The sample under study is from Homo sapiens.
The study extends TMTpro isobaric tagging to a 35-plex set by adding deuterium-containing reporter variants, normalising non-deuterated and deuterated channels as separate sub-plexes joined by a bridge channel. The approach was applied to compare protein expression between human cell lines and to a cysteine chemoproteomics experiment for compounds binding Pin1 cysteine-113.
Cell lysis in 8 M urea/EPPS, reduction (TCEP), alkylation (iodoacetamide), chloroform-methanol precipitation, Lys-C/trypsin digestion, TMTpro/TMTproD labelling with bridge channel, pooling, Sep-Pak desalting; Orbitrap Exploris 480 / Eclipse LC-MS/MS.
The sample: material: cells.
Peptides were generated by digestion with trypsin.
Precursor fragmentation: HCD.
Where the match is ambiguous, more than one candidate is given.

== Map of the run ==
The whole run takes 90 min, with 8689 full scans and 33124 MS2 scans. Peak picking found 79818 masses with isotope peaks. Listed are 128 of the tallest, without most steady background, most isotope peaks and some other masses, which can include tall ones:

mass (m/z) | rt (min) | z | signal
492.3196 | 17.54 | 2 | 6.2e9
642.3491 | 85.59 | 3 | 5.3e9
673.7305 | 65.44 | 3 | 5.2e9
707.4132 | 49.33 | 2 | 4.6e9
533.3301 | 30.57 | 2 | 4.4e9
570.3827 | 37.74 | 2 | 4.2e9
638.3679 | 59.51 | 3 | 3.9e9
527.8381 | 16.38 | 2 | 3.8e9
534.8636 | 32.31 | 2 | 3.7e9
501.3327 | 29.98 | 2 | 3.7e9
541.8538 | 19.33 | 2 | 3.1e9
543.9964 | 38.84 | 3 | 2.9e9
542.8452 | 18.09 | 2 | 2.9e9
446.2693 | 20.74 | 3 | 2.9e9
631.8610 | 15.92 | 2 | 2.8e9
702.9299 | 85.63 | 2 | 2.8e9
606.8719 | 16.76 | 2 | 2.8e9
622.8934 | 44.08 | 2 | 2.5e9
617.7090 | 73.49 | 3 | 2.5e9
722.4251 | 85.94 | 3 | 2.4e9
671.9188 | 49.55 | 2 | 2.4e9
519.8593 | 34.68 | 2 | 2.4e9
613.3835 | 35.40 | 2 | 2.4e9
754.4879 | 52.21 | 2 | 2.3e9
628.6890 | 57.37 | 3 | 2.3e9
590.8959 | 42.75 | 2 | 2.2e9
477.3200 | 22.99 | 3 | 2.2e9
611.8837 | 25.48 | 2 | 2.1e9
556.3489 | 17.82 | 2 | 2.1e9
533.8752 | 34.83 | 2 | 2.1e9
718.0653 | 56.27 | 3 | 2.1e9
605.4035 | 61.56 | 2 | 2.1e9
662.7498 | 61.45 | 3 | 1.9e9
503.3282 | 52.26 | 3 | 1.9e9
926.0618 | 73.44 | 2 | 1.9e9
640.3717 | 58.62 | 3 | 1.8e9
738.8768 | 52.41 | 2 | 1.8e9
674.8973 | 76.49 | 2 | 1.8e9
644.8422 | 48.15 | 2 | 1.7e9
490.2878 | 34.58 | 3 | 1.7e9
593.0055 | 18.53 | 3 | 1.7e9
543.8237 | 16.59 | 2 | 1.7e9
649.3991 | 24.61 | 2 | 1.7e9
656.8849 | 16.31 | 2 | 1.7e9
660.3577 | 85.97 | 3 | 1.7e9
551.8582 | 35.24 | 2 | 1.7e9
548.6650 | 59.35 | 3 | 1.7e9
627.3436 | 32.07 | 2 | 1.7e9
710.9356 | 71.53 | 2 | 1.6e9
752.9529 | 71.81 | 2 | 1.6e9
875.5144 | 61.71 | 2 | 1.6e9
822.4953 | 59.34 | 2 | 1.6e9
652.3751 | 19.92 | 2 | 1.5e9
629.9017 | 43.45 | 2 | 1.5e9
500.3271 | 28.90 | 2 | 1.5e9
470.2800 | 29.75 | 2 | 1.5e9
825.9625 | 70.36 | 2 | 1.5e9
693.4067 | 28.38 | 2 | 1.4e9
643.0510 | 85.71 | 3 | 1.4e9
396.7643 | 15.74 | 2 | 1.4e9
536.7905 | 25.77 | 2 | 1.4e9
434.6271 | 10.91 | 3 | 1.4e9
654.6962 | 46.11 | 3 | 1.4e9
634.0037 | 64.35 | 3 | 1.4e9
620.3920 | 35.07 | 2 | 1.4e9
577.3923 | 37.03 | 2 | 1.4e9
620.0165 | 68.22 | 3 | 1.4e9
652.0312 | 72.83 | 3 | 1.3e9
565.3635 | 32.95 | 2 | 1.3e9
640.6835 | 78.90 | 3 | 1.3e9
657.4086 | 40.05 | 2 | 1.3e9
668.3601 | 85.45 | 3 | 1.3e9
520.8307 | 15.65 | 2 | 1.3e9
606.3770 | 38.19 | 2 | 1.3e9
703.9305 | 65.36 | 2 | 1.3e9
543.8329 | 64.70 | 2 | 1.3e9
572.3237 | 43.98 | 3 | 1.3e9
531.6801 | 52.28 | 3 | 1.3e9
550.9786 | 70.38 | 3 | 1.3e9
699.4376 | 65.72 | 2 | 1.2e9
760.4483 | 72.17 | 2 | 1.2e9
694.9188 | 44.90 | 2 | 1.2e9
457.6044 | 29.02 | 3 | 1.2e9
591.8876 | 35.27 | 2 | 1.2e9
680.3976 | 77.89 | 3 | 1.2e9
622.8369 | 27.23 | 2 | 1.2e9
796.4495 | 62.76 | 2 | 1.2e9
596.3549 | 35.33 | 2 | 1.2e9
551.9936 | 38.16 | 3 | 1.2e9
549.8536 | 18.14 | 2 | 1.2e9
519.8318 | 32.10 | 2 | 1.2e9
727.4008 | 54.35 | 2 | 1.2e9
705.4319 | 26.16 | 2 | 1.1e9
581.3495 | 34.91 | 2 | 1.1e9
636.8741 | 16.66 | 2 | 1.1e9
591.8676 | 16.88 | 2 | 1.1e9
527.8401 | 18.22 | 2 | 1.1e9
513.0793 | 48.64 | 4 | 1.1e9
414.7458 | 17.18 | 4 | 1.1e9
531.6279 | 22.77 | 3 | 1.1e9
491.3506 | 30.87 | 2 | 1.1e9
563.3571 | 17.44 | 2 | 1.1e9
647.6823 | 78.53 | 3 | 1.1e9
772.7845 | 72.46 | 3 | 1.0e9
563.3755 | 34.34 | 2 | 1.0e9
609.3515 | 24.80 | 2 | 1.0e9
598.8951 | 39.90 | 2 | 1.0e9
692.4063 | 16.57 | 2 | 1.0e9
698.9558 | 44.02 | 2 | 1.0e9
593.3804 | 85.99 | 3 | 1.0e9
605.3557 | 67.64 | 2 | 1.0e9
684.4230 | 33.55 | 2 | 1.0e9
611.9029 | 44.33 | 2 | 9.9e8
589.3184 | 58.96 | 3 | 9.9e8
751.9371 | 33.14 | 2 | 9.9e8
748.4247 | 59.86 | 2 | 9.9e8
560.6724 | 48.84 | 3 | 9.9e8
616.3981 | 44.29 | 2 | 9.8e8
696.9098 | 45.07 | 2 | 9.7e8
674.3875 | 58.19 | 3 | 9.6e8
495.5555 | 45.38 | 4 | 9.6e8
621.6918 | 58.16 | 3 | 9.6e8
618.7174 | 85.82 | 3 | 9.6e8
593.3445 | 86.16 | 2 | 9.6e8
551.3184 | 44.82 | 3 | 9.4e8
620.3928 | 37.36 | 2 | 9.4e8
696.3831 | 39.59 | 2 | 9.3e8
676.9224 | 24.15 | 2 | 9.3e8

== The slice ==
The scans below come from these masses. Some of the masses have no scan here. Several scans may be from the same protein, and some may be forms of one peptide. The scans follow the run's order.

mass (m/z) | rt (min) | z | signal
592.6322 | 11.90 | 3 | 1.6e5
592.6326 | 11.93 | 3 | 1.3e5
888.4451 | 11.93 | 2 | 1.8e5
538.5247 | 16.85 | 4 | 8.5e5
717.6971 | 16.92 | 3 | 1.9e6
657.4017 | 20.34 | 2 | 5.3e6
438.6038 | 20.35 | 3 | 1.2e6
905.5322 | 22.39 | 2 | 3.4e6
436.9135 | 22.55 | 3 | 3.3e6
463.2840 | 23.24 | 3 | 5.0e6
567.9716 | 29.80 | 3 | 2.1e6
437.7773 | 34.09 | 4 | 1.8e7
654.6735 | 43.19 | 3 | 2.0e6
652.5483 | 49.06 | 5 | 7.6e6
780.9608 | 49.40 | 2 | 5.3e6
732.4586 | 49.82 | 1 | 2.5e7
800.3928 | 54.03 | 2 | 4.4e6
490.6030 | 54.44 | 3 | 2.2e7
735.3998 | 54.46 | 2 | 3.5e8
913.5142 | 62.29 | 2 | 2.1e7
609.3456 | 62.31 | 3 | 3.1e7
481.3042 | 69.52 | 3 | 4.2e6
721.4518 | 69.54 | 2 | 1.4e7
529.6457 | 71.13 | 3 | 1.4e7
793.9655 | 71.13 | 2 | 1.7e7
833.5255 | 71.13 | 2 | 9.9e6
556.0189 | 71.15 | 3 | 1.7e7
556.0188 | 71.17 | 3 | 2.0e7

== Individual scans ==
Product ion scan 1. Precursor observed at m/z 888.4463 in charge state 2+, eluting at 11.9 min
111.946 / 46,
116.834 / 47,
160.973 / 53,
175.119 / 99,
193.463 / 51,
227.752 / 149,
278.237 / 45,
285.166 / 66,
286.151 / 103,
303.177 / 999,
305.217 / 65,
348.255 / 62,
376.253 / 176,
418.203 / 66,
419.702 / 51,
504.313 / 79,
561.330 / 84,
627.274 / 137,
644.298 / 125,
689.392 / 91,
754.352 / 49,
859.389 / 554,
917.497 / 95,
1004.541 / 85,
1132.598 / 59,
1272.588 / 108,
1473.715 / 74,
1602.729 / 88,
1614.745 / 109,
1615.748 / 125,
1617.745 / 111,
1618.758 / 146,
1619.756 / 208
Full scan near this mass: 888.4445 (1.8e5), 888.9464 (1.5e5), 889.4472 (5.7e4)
Assignment: (+304.21)-AQGQLDSQPEDQR
Posterior probability: 99%
Other candidates: none close
From: Pleckstrin homology-like domain family B member 3 (PHLDB3, Q6NSJ2)
What each peak is:
m/z 175.12: y1
m/z 303.18: y2
m/z 418.20: y3
m/z 644.30: y5
m/z 859.39: y7
m/z 1272.59: y11
m/z 376.25: b1
m/z 504.31: b2
m/z 561.33: b3
m/z 689.39: b4
m/z 917.50: b6
m/z 1004.54: b7
m/z 1132.60: b8
m/z 1473.72: b11
m/z 285.17: y2-H2O
m/z 286.15: y2-NH3
m/z 627.27: y5-NH3
m/z 754.35: y6-H2O
m/z 348.26: a1
m/z 305.22: cleaved tag

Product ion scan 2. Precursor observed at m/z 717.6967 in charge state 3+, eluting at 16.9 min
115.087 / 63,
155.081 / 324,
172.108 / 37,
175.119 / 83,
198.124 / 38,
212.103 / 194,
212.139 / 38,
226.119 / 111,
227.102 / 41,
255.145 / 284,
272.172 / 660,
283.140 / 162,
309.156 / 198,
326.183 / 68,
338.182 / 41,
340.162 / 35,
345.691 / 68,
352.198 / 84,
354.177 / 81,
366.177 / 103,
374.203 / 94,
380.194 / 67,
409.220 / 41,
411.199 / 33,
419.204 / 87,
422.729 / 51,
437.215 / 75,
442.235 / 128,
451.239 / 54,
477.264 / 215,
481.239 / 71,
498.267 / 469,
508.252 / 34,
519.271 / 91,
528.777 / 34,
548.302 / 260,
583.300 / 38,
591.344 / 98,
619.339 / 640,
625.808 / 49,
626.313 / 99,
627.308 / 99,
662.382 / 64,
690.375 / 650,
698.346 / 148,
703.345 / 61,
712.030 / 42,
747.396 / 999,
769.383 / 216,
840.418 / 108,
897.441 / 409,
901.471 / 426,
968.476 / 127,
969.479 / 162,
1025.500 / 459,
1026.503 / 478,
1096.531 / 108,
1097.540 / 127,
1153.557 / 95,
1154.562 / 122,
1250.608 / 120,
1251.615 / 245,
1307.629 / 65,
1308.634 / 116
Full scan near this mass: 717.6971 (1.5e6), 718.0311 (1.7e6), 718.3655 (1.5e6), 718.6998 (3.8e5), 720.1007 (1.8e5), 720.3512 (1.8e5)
Assignment: (+304.21)-GDAAAGPGPGAGAGAAAEPEPR
Posterior probability: 99%
Other candidates: none close
From: Nucleoredoxin (NXN, Q6DKJ4)
What each peak is:
m/z 175.12: y1
m/z 272.17: y2
m/z 498.27: y4
m/z 627.31: y5
m/z 698.35: y6
m/z 769.38: y7
m/z 840.42: y8
m/z 897.44: y9
m/z 968.48: y10
m/z 1025.50: y11
m/z 1096.53: y12
m/z 1153.56: y13
m/z 1250.61: y14
m/z 625.81: y14^2
m/z 1307.63: y15
m/z 477.26: b2
m/z 548.30: b3
m/z 619.34: b4
m/z 690.38: b5
m/z 747.40: b6
m/z 901.47: b8
m/z 255.15: y2-NH3
m/z 481.24: y4-NH3
m/z 591.34: a4
m/z 662.38: a5
m/z 155.08: int. GP
m/z 212.10: int. GPG
m/z 226.12: int. AGP
m/z 227.10: int. EP
m/z 283.14: int. AGPG
m/z 309.16: int. GPGP
m/z 354.18: int. PGAGA
m/z 380.19: int. PGPGA
m/z 411.20: int. PGAGAG
m/z 437.22: int. PGPGAG
m/z 1026.50: y11 M+1
m/z 1097.54: y12 M+1
m/z 1154.56: y13 M+1

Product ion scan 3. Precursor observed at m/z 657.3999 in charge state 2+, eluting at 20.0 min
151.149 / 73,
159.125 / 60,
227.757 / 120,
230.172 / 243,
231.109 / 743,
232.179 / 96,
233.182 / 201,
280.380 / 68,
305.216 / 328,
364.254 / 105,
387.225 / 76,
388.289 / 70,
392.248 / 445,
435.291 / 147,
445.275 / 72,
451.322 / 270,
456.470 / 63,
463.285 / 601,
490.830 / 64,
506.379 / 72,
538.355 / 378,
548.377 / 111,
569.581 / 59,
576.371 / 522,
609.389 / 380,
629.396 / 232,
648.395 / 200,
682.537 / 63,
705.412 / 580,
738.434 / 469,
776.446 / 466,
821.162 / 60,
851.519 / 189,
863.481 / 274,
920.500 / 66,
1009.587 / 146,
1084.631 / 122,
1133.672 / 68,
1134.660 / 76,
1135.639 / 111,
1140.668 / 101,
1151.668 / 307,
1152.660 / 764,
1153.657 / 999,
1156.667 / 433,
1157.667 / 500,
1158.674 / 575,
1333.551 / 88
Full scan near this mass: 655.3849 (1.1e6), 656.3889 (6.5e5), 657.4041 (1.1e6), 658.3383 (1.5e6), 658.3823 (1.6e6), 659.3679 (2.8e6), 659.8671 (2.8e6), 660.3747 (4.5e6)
Assignment: (+304.21)-SAIEASK(+304.21)
Posterior probability: 99%
Other candidates: none close
From: HEAT repeat-containing protein 6 (HEATR6, Q6AI08)
What each peak is:
m/z 451.32: y1
m/z 538.36: y2
m/z 609.39: y3
m/z 738.43: y4
m/z 851.52: y5
m/z 392.25: b1
m/z 463.29: b2
m/z 576.37: b3
m/z 705.41: b4
m/z 776.45: b5
m/z 863.48: b6
m/z 445.28: b2-H2O
m/z 364.25: a1
m/z 435.29: a2
m/z 548.38: a3
m/z 648.40: precursor-H2O^2
m/z 305.22: cleaved tag

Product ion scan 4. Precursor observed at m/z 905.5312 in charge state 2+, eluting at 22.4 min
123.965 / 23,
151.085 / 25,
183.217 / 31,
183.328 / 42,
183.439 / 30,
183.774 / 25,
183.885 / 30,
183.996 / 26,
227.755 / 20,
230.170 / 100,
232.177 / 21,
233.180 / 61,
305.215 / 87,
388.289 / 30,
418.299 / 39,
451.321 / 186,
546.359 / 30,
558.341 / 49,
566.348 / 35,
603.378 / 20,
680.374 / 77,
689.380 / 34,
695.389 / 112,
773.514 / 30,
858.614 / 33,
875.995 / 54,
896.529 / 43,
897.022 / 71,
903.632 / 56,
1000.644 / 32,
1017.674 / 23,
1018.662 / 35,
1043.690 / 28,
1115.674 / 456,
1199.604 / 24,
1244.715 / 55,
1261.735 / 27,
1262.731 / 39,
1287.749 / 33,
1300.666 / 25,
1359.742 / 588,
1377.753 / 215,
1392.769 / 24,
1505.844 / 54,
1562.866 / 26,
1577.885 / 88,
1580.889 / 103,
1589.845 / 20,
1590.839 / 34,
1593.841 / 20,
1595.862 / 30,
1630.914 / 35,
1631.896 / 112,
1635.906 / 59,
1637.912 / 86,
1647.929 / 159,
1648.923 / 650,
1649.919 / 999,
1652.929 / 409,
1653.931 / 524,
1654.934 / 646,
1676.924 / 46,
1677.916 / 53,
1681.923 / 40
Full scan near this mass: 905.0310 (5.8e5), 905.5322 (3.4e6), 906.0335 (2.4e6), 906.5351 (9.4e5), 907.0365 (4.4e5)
Assignment: unassigned

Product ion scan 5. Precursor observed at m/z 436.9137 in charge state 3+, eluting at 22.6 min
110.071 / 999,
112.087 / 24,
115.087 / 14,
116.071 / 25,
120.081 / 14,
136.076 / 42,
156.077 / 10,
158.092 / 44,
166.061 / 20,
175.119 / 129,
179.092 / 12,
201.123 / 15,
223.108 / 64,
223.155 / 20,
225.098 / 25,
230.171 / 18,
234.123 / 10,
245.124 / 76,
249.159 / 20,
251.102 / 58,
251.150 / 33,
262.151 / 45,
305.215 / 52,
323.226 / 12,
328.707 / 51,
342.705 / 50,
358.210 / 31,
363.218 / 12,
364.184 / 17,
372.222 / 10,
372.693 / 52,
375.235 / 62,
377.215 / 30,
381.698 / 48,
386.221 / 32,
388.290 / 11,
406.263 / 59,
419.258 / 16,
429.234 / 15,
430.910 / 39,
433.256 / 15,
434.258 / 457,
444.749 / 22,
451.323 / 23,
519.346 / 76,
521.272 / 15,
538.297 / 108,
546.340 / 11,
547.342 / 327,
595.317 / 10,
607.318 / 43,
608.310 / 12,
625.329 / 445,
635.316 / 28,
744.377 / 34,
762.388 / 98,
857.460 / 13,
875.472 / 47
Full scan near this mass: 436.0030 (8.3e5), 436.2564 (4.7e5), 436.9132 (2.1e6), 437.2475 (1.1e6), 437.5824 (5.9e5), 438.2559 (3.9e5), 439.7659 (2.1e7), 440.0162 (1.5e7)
Assignment: (+304.21)-ELHSYLSR
Posterior probability: 99%
Other candidates: none close
From: E3 ubiquitin-protein ligase CHIP (STUB1, Q9UNE7)
What each peak is:
m/z 175.12: y1
m/z 262.15: y2
m/z 375.24: y3
m/z 538.30: y4
m/z 625.33: y5
m/z 762.39: y6
m/z 381.70: y6^2
m/z 875.47: y7
m/z 434.26: b1
m/z 547.34: b2
m/z 342.71: b3^2
m/z 386.22: b4^2
m/z 158.09: y1-NH3
m/z 245.12: y2-NH3
m/z 358.21: y3-NH3
m/z 521.27: y4-NH3
m/z 607.32: y5-H2O
m/z 608.31: y5-NH3
m/z 744.38: y6-H2O
m/z 372.69: y6-H2O^2
m/z 857.46: y7-H2O
m/z 429.23: y7-H2O^2
m/z 377.22: b4-H2O^2
m/z 406.26: a1
m/z 519.35: a2
m/z 430.91: precursor-H2O^3
m/z 201.12: int. LS
m/z 223.11: int. SY-CO
m/z 223.16: int. LH-CO
m/z 225.10: int. HS
m/z 251.10: int. SY
m/z 251.15: int. LH
m/z 364.18: int. SYL
m/z 110.07: immonium H
m/z 112.09: immonium R-NH3
m/z 136.08: immonium Y
m/z 305.22: cleaved tag

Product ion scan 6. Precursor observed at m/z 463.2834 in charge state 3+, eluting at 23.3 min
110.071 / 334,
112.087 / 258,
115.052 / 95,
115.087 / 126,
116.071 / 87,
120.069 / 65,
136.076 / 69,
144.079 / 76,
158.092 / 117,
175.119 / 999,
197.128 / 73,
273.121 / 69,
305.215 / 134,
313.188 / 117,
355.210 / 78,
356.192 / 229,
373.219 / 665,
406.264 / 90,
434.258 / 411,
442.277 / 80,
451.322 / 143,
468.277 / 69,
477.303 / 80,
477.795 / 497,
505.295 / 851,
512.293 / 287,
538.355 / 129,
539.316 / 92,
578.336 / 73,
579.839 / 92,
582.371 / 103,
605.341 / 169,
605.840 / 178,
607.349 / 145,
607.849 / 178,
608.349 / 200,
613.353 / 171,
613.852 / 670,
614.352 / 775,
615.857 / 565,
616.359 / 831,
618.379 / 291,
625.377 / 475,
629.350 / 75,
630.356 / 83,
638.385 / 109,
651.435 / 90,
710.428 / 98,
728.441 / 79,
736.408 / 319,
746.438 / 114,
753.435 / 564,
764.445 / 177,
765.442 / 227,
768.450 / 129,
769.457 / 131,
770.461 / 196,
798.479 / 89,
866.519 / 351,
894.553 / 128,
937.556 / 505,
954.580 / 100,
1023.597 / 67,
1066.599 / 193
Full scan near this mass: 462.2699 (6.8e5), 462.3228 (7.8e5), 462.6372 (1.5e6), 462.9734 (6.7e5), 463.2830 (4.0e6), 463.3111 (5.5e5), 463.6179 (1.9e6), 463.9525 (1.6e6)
Assignment: (+304.21)-EALQLRPTR
Posterior probability: 99%
Other candidates: none close
From: tRNA 2'-phosphotransferase 1 (TRPT1, Q86TN4)
What each peak is:
m/z 175.12: y1
m/z 373.22: y3
m/z 770.46: y6
m/z 442.28: y7^2
m/z 954.58: y8
m/z 477.80: y8^2
m/z 434.26: b1
m/z 505.30: b2
m/z 618.38: b3
m/z 746.44: b4
m/z 158.09: y1-NH3
m/z 355.21: y3-H2O
m/z 356.19: y3-NH3
m/z 512.29: y4-NH3
m/z 625.38: y5-NH3
m/z 753.44: y6-NH3
m/z 866.52: y7-NH3
m/z 937.56: y8-NH3
m/z 406.26: a1
m/z 477.30: a2
m/z 313.19: int. ALQ
m/z 112.09: immonium R-NH3
m/z 305.22: cleaved tag

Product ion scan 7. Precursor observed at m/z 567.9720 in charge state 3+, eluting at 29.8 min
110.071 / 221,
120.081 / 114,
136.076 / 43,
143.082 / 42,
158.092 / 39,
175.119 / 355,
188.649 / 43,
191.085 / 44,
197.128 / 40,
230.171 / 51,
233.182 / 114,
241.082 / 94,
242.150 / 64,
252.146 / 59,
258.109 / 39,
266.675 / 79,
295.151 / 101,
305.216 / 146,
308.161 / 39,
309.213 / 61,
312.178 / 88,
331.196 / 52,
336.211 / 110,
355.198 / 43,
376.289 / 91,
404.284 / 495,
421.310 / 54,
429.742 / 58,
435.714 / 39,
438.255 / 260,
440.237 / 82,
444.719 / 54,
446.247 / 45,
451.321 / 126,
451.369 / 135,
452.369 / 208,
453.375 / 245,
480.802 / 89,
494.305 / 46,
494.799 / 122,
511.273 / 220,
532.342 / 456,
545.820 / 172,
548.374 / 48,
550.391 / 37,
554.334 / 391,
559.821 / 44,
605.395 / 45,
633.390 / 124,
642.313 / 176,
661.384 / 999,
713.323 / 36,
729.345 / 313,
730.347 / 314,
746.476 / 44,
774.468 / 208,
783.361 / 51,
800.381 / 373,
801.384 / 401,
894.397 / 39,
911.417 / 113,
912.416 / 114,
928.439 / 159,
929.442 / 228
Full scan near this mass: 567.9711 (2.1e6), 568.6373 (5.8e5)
Assignment: (+304.21)-VQELQASMAQHR
Posterior probability: 99%
Other candidates: none close
From: Pleckstrin homology-like domain family B member 3 (PHLDB3, Q6NSJ2)
What each peak is:
m/z 175.12: y1
m/z 312.18: y2
m/z 440.24: y3
m/z 511.27: y4
m/z 642.31: y5
m/z 729.35: y6
m/z 800.38: y7
m/z 928.44: y8
m/z 404.28: b1
m/z 532.34: b2
m/z 661.38: b3
m/z 774.47: b4
m/z 158.09: y1-NH3
m/z 295.15: y2-NH3
m/z 783.36: y7-NH3
m/z 911.42: y8-NH3
m/z 376.29: a1
m/z 633.39: a3
m/z 746.48: a4
m/z 242.15: int. LQ
m/z 258.11: int. QE
m/z 110.07: immonium H
m/z 305.22: cleaved tag
m/z 912.42: y8-NH3 M+1

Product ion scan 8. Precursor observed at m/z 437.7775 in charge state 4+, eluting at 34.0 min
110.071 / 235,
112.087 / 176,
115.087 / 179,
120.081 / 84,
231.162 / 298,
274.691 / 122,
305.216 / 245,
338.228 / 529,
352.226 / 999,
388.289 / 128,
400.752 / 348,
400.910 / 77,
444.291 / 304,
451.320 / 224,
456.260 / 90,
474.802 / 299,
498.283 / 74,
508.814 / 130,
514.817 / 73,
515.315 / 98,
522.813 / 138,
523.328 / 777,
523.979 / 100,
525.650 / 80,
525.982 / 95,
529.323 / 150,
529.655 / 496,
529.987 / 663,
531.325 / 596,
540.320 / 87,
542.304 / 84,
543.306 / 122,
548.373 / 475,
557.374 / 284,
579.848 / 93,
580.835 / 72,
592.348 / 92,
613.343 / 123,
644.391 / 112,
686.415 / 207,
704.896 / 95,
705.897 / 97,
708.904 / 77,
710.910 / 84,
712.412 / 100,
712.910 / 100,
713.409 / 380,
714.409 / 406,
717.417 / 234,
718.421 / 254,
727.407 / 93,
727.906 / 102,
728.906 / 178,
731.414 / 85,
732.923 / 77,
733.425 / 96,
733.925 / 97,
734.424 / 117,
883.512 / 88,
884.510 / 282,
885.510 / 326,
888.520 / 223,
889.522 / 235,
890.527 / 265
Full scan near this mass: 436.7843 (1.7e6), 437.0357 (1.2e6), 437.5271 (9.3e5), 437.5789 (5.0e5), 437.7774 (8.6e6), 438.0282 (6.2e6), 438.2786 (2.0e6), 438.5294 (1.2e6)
Assignment: (+304.21)-RLEPPFRPK(+304.21)
Posterior probability: 99%
Other candidates: none close
From: Protein kinase C delta type (PRKCD, Q05655)
What each peak is:
m/z 451.32: y1
m/z 548.37: y2
m/z 274.69: y2^2
m/z 474.80: y5^2
m/z 523.33: y6^2
m/z 644.39: y8^2
m/z 231.16: b1^2
m/z 352.23: b3^2
m/z 400.75: b4^2
m/z 522.81: b6^2
m/z 400.91: b7^3
m/z 514.82: y6-NH3^2
m/z 557.37: b2-NH3
m/z 686.42: b3-NH3
m/z 592.35: b7-NH3^2
m/z 498.28: int. PPFR
m/z 112.09: immonium R-NH3
m/z 120.08: immonium F
m/z 305.22: cleaved tag

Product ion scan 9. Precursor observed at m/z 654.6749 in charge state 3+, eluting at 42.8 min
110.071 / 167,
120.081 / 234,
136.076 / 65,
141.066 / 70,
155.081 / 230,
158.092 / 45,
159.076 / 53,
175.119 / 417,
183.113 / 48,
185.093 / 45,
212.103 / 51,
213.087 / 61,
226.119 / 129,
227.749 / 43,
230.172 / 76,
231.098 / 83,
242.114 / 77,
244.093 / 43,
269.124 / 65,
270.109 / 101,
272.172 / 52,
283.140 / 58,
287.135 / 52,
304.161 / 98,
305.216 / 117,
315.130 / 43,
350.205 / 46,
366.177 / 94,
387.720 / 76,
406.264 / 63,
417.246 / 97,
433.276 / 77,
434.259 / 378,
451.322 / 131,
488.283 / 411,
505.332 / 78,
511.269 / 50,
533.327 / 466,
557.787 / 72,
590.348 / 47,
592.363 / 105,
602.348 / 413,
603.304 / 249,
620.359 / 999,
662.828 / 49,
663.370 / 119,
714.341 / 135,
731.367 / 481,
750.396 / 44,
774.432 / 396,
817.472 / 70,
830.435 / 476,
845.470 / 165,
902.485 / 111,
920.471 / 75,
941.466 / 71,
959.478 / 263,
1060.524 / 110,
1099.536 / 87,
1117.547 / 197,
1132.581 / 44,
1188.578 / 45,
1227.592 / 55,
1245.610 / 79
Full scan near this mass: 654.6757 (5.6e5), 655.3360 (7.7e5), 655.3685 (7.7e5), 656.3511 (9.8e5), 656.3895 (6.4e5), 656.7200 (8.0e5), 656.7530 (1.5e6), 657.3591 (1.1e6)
Assignment: (+304.21)-EVSPGAGTEVQDALER
Posterior probability: 99%
Other candidates: none close
From: NAD(+) hydrolase SARM1 (SARM1, Q6SZW1)
What each peak is:
m/z 175.12: y1
m/z 304.16: y2
m/z 417.25: y3
m/z 488.28: y4
m/z 603.30: y5
m/z 731.37: y6
m/z 830.44: y7
m/z 959.48: y8
m/z 1060.52: y9
m/z 1117.55: y10
m/z 1188.58: y11
m/z 1245.61: y12
m/z 434.26: b1
m/z 533.33: b2
m/z 620.36: b3
m/z 774.43: b5
m/z 845.47: b6
m/z 902.49: b7
m/z 1132.58: b9
m/z 158.09: y1-NH3
m/z 287.14: y2-NH3
m/z 714.34: y6-NH3
m/z 941.47: y8-H2O
m/z 1099.54: y10-H2O
m/z 1227.59: y12-H2O
m/z 662.83: y13-H2O^2
m/z 602.35: b3-H2O
m/z 406.26: a1
m/z 505.33: a2
m/z 592.36: a3
m/z 817.47: a6
m/z 141.07: int. GT-H2O
m/z 155.08: int. PG
m/z 159.08: int. GT
m/z 185.09: int. SP
m/z 213.09: int. TE-H2O
m/z 226.12: int. PGA
m/z 231.10: int. TE
m/z 242.11: int. SPG
m/z 244.09: int. QD
m/z 283.14: int. PGAG
m/z 315.13: int. QDA
m/z 305.22: cleaved tag

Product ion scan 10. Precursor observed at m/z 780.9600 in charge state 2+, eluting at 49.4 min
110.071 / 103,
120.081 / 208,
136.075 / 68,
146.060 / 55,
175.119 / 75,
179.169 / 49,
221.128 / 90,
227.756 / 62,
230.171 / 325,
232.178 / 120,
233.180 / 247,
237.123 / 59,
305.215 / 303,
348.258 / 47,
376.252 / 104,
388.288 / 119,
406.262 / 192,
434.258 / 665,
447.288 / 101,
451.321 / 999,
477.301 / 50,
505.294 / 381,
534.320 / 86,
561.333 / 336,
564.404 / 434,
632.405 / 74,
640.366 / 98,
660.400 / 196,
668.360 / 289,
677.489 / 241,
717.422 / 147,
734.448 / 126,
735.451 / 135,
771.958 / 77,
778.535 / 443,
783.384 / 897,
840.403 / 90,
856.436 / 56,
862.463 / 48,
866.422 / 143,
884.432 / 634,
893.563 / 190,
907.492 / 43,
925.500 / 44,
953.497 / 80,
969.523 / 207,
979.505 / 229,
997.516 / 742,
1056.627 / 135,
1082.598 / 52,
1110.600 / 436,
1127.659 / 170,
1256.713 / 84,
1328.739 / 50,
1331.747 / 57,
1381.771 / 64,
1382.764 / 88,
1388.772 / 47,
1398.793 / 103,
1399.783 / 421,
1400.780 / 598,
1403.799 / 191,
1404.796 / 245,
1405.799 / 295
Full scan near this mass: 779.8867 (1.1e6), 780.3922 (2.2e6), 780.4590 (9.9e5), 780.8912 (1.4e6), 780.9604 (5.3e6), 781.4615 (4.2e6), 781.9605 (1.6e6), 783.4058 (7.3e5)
Assignment: (+304.21)-EAYDTLIK(+304.21)
Posterior probability: 99%
Other candidates: none close
From: Tumor necrosis factor receptor superfamily member 6 (FAS, P25445)
What each peak is:
m/z 451.32: y1
m/z 564.40: y2
m/z 677.49: y3
m/z 778.54: y4
m/z 893.56: y5
m/z 447.29: y5^2
m/z 1056.63: y6
m/z 1127.66: y7
m/z 434.26: b1
m/z 505.29: b2
m/z 668.36: b3
m/z 783.38: b4
m/z 884.43: b5
m/z 997.52: b6
m/z 1110.60: b7
m/z 866.42: b5-H2O
m/z 979.51: b6-H2O
m/z 406.26: a1
m/z 477.30: a2
m/z 640.37: a3
m/z 856.44: a5
m/z 969.52: a6
m/z 771.96: precursor-H2O^2
m/z 136.08: immonium Y
m/z 305.22: cleaved tag

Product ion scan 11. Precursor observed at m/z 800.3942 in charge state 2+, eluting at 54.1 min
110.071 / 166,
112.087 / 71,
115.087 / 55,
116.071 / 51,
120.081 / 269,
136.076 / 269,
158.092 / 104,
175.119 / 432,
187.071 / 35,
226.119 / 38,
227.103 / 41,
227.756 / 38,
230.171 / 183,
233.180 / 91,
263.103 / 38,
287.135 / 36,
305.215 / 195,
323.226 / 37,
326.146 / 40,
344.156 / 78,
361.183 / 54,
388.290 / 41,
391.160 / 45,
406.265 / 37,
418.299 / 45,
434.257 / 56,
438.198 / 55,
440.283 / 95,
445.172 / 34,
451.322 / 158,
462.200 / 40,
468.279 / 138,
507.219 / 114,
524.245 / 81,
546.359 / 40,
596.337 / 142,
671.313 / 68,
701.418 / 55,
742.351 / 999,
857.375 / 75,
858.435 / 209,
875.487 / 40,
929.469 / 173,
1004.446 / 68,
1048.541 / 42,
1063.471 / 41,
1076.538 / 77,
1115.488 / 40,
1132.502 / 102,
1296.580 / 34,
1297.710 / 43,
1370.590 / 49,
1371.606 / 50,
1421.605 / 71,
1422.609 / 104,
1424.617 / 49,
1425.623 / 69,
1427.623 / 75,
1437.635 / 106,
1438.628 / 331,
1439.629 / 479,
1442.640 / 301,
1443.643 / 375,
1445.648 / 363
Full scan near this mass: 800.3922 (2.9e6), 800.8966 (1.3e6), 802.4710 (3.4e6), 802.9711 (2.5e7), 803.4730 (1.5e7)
Assignment: (+304.21)-YQFDAFYGER
Posterior probability: 99%
Other candidates: none close
From: Kinesin-like protein KIF22 (KIF22, Q14807)
What each peak is:
m/z 175.12: y1
m/z 361.18: y3
m/z 524.25: y4
m/z 671.31: y5
m/z 742.35: y6
m/z 857.38: y7
m/z 1004.45: y8
m/z 1132.50: y9
m/z 468.28: b1
m/z 596.34: b2
m/z 858.44: b4
m/z 929.47: b5
m/z 1076.54: b6
m/z 158.09: y1-NH3
m/z 287.14: y2-NH3
m/z 344.16: y3-NH3
m/z 507.22: y4-NH3
m/z 1115.49: y9-NH3
m/z 440.28: a1
m/z 1048.54: a6
m/z 187.07: int. DA
m/z 263.10: int. FD
m/z 391.16: int. QFD
m/z 462.20: int. QFDA
m/z 112.09: immonium R-NH3
m/z 120.08: immonium F
m/z 136.08: immonium Y
m/z 305.22: cleaved tag

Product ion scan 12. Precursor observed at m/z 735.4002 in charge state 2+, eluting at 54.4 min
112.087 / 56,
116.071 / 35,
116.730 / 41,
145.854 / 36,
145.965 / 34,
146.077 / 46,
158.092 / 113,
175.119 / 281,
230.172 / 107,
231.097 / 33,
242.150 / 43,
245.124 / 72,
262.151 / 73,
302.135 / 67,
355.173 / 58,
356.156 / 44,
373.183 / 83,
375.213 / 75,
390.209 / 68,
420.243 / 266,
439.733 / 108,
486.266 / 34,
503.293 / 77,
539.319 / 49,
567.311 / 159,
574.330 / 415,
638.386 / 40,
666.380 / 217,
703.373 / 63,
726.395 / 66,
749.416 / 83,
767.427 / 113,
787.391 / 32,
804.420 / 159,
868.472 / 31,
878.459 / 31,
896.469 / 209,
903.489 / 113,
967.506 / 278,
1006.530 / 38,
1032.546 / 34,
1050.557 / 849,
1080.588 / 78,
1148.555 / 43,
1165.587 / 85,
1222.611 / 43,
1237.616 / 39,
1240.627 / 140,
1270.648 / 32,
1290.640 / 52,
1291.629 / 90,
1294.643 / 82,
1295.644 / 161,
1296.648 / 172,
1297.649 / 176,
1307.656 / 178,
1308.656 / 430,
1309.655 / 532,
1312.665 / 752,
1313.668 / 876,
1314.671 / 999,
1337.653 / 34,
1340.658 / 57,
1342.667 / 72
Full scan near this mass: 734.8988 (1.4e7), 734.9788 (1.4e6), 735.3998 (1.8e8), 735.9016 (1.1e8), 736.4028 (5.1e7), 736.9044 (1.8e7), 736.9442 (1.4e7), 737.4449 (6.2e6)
Assignment: (+304.21)-DFVTEALQSR
Posterior probability: 99%
Other candidates: none close
From: Phosphomevalonate kinase (PMVK, Q15126)
What each peak is:
m/z 175.12: y1
m/z 262.15: y2
m/z 390.21: y3
m/z 503.29: y4
m/z 574.33: y5
m/z 703.37: y6
m/z 804.42: y7
m/z 903.49: y8
m/z 1050.56: y9
m/z 420.24: b1
m/z 567.31: b2
m/z 666.38: b3
m/z 767.43: b4
m/z 896.47: b5
m/z 967.51: b6
m/z 1080.59: b7
m/z 158.09: y1-NH3
m/z 245.12: y2-NH3
m/z 373.18: y3-NH3
m/z 486.27: y4-NH3
m/z 787.39: y7-NH3
m/z 1032.55: y9-H2O
m/z 749.42: b4-H2O
m/z 878.46: b5-H2O
m/z 539.32: a2
m/z 638.39: a3
m/z 868.47: a5
m/z 726.40: precursor-H2O^2
m/z 231.10: int. TE
m/z 242.15: int. LQ
m/z 302.14: int. TEA
m/z 112.09: immonium R-NH3

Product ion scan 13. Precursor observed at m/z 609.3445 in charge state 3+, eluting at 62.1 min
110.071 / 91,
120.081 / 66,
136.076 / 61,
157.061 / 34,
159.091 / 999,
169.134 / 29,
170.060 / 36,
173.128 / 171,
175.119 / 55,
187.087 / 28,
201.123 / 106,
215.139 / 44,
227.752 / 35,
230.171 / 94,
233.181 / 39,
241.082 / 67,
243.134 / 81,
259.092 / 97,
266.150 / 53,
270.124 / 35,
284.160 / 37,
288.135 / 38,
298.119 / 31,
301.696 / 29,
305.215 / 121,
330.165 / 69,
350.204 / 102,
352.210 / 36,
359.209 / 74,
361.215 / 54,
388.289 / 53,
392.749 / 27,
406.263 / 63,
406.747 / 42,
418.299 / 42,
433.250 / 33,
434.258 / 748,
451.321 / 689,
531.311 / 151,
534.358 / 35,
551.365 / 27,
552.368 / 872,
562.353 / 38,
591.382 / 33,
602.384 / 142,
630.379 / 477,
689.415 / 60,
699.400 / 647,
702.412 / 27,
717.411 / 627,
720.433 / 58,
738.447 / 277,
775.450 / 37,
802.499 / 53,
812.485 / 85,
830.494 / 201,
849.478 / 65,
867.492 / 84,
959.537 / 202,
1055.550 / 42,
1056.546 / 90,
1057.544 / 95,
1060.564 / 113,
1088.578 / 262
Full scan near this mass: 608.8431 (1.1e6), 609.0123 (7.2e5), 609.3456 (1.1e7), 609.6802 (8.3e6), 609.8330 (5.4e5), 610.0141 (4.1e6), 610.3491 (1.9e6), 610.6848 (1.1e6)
Assignment: (+304.21)-EPVSLEEWTK(+304.21)
Posterior probability: 99%
Other candidates: none close
From: TBC1 domain family member 15 (TBC1D15, Q8TC07)
What each peak is:
m/z 451.32: y1
m/z 552.37: y2
m/z 738.45: y3
m/z 867.49: y4
m/z 434.26: b1
m/z 531.31: b2
m/z 630.38: b3
m/z 717.41: b4
m/z 830.49: b5
m/z 959.54: b6
m/z 1088.58: b7
m/z 534.36: y2-H2O
m/z 720.43: y3-H2O
m/z 361.22: y3-NH3^2
m/z 849.48: y4-H2O
m/z 699.40: b4-H2O
m/z 812.49: b5-H2O
m/z 406.26: a1
m/z 602.38: a3
m/z 689.42: a4
m/z 802.50: a5
m/z 173.13: int. SL-CO
m/z 201.12: int. SL
m/z 215.14: int. LE-CO
m/z 241.08: int. EE-H2O
m/z 243.13: int. LE
m/z 259.09: int. EE
m/z 266.15: int. PVS-H2O
m/z 270.12: int. WT-H2O
m/z 284.16: int. PVS
m/z 288.14: int. WT
m/z 330.17: int. SLE
m/z 159.09: immonium W
m/z 305.22: cleaved tag

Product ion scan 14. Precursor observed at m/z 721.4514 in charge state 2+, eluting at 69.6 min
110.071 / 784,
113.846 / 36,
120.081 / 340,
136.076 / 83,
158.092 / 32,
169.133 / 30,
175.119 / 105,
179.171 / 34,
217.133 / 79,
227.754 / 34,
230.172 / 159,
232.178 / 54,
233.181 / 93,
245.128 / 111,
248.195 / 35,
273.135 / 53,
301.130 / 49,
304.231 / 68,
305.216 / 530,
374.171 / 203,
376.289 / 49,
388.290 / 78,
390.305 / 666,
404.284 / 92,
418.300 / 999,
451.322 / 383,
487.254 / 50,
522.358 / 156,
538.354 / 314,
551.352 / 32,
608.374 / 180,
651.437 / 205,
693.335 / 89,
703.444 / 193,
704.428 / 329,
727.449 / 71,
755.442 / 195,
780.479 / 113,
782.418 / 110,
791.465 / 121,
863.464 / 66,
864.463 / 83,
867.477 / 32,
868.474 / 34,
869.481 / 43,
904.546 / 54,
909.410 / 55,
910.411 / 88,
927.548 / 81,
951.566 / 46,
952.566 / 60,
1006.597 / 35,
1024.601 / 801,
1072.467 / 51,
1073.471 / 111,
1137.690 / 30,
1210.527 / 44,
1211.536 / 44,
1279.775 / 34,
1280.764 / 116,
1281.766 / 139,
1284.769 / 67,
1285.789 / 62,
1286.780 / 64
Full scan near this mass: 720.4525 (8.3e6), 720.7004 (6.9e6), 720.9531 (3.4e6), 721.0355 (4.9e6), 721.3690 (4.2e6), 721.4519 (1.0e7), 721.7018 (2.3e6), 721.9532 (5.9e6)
Assignment: (+304.21)-IPFEISK(+304.21)
Posterior probability: 99%
Other candidates: none close
From: Beta-mannosidase (MANBA, O00462)
What each peak is:
m/z 451.32: y1
m/z 538.35: y2
m/z 651.44: y3
m/z 780.48: y4
m/z 927.55: y5
m/z 1024.60: y6
m/z 418.30: b1
m/z 791.47: b4
m/z 904.55: b5
m/z 1006.60: y6-H2O
m/z 390.31: a1
m/z 217.13: int. PF-CO
m/z 245.13: int. PF
m/z 374.17: int. PFE
m/z 487.25: int. PFEI
m/z 120.08: immonium F
m/z 305.22: cleaved tag

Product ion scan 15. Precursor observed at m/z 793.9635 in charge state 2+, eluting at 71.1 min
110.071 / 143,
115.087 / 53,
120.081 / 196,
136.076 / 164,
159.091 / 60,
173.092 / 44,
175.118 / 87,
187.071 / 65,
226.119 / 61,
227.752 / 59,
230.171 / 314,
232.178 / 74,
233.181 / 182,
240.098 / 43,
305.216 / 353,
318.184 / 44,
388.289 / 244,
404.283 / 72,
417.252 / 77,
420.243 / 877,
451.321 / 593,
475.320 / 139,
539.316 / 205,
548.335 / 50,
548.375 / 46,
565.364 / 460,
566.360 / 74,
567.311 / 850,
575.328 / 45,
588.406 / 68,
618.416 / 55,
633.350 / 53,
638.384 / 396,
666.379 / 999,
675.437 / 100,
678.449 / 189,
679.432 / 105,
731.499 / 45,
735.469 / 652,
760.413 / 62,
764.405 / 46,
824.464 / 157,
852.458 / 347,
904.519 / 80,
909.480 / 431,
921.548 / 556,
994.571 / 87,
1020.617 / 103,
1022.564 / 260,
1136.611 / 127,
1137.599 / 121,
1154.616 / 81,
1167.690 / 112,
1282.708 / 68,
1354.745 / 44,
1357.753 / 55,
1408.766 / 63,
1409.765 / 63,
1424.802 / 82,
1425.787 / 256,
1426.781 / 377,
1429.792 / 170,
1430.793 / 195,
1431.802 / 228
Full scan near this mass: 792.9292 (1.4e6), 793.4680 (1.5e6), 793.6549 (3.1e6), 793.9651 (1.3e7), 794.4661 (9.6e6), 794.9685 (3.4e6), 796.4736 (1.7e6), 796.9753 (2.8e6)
Assignment: (+304.21)-DFVWGLNK(+304.21)
Posterior probability: 99%
Other candidates: none close
From: Protein kinase C delta type (PRKCD, Q05655)
What each peak is:
m/z 451.32: y1
m/z 565.36: y2
m/z 678.45: y3
m/z 735.47: y4
m/z 921.55: y5
m/z 1020.62: y6
m/z 1167.69: y7
m/z 420.24: b1
m/z 567.31: b2
m/z 666.38: b3
m/z 852.46: b4
m/z 909.48: b5
m/z 1022.56: b6
m/z 1136.61: b7
m/z 548.34: y2-NH3
m/z 904.52: y5-NH3
m/z 539.32: a2
m/z 638.38: a3
m/z 824.46: a4
m/z 994.57: a6
m/z 120.08: immonium F
m/z 159.09: immonium W
m/z 305.22: cleaved tag

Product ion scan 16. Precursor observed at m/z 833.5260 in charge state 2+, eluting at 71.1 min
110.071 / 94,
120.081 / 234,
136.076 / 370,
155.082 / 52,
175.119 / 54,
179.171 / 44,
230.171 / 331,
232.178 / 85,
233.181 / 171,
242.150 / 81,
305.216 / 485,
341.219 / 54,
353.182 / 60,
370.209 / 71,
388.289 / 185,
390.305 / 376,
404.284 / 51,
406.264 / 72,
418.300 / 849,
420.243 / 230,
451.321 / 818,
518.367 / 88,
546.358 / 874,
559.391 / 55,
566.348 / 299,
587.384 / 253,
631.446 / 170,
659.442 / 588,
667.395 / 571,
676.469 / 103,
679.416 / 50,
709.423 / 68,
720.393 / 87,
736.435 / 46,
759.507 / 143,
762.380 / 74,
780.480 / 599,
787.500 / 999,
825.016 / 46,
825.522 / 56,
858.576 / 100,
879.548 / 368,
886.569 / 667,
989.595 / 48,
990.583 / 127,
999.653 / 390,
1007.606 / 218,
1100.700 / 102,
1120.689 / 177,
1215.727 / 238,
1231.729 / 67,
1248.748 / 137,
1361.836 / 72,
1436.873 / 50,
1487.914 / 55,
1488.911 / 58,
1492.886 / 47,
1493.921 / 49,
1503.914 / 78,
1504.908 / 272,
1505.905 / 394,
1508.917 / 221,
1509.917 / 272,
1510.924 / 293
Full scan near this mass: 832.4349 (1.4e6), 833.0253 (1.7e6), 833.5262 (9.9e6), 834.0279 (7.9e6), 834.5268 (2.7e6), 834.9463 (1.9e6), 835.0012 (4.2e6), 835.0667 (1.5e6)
Assignment: (+304.21)-LQLQVLTDK(+304.21)
Posterior probability: 99%
Other candidates: none close
From: E3 ubiquitin-protein ligase RFWD3 (RFWD3, Q6PCD5)
What each peak is:
m/z 451.32: y1
m/z 566.35: y2
m/z 667.40: y3
m/z 780.48: y4
m/z 879.55: y5
m/z 1007.61: y6
m/z 1120.69: y7
m/z 1248.75: y8
m/z 418.30: b1
m/z 546.36: b2
m/z 659.44: b3
m/z 787.50: b4
m/z 886.57: b5
m/z 999.65: b6
m/z 1100.70: b7
m/z 1215.73: b8
m/z 989.60: y6-H2O
m/z 990.58: y6-NH3
m/z 1231.73: y8-NH3
m/z 390.31: a1
m/z 518.37: a2
m/z 631.45: a3
m/z 759.51: a4
m/z 858.58: a5
m/z 825.02: precursor-NH3^2
m/z 242.15: int. QL
m/z 341.22: int. LQV
m/z 370.21: int. QLQ
m/z 305.22: cleaved tag
m/z 825.52: precursor-NH3^2 M+1

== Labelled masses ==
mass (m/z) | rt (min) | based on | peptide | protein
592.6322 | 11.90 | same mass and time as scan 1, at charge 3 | (+304.21)-AQGQLDSQPEDQR | PHLDB3
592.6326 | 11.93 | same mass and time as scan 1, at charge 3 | (+304.21)-AQGQLDSQPEDQR | PHLDB3
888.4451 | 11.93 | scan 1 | (+304.21)-AQGQLDSQPEDQR | PHLDB3
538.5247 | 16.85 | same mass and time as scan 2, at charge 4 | (+304.21)-GDAAAGPGPGAGAGAAAEPEPR | NXN
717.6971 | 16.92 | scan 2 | (+304.21)-GDAAAGPGPGAGAGAAAEPEPR | NXN
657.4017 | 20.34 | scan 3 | (+304.21)-SAIEASK(+304.21) | HEATR6
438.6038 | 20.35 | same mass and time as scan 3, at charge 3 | (+304.21)-SAIEASK(+304.21) | HEATR6
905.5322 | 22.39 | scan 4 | not assigned | -
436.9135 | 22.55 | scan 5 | (+304.21)-ELHSYLSR | STUB1
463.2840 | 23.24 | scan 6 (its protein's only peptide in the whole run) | (+304.21)-EALQLRPTR | TRPT1 (rests on one peptide)
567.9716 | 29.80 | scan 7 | (+304.21)-VQELQASMAQHR | PHLDB3
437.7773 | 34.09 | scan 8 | (+304.21)-RLEPPFRPK(+304.21) | PRKCD
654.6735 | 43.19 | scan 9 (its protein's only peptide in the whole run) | (+304.21)-EVSPGAGTEVQDALER | SARM1 (rests on one peptide)
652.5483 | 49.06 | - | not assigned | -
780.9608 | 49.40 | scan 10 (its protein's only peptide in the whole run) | (+304.21)-EAYDTLIK(+304.21) | FAS (rests on one peptide)
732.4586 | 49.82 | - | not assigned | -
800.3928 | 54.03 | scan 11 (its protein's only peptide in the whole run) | (+304.21)-YQFDAFYGER | KIF22 (rests on one peptide)
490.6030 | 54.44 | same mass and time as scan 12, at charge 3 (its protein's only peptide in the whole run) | (+304.21)-DFVTEALQSR | PMVK (rests on one peptide)
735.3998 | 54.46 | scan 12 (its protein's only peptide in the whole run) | (+304.21)-DFVTEALQSR | PMVK (rests on one peptide)
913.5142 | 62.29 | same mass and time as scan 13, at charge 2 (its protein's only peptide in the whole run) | (+304.21)-EPVSLEEWTK(+304.21) | TBC1D15 (rests on one peptide)
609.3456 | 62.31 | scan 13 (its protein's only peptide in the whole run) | (+304.21)-EPVSLEEWTK(+304.21) | TBC1D15 (rests on one peptide)
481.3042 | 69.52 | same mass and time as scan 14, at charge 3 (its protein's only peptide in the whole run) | (+304.21)-IPFEISK(+304.21) | MANBA (rests on one peptide)
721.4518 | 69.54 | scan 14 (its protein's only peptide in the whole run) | (+304.21)-IPFEISK(+304.21) | MANBA (rests on one peptide)
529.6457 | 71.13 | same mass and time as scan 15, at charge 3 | (+304.21)-DFVWGLNK(+304.21) | PRKCD
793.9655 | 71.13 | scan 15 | (+304.21)-DFVWGLNK(+304.21) | PRKCD
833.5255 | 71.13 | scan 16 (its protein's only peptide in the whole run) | (+304.21)-LQLQVLTDK(+304.21) | RFWD3 (rests on one peptide)
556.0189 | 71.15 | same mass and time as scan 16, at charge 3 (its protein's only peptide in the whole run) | (+304.21)-LQLQVLTDK(+304.21) | RFWD3 (rests on one peptide)
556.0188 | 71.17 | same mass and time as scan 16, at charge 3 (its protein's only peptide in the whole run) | (+304.21)-LQLQVLTDK(+304.21) | RFWD3 (rests on one peptide)

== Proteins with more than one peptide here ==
- Scans 1 and 7: 2 peptides of Pleckstrin homology-like domain family B member 3 (PHLDB3, Q6NSJ2). These scans cover residues 200-212 and 264-275 of its 640 residues.
- Scans 8 and 15: 2 peptides of Protein kinase C delta type (PRKCD, Q05655). These scans cover residues 177-184 and 615-623 of its 676 residues.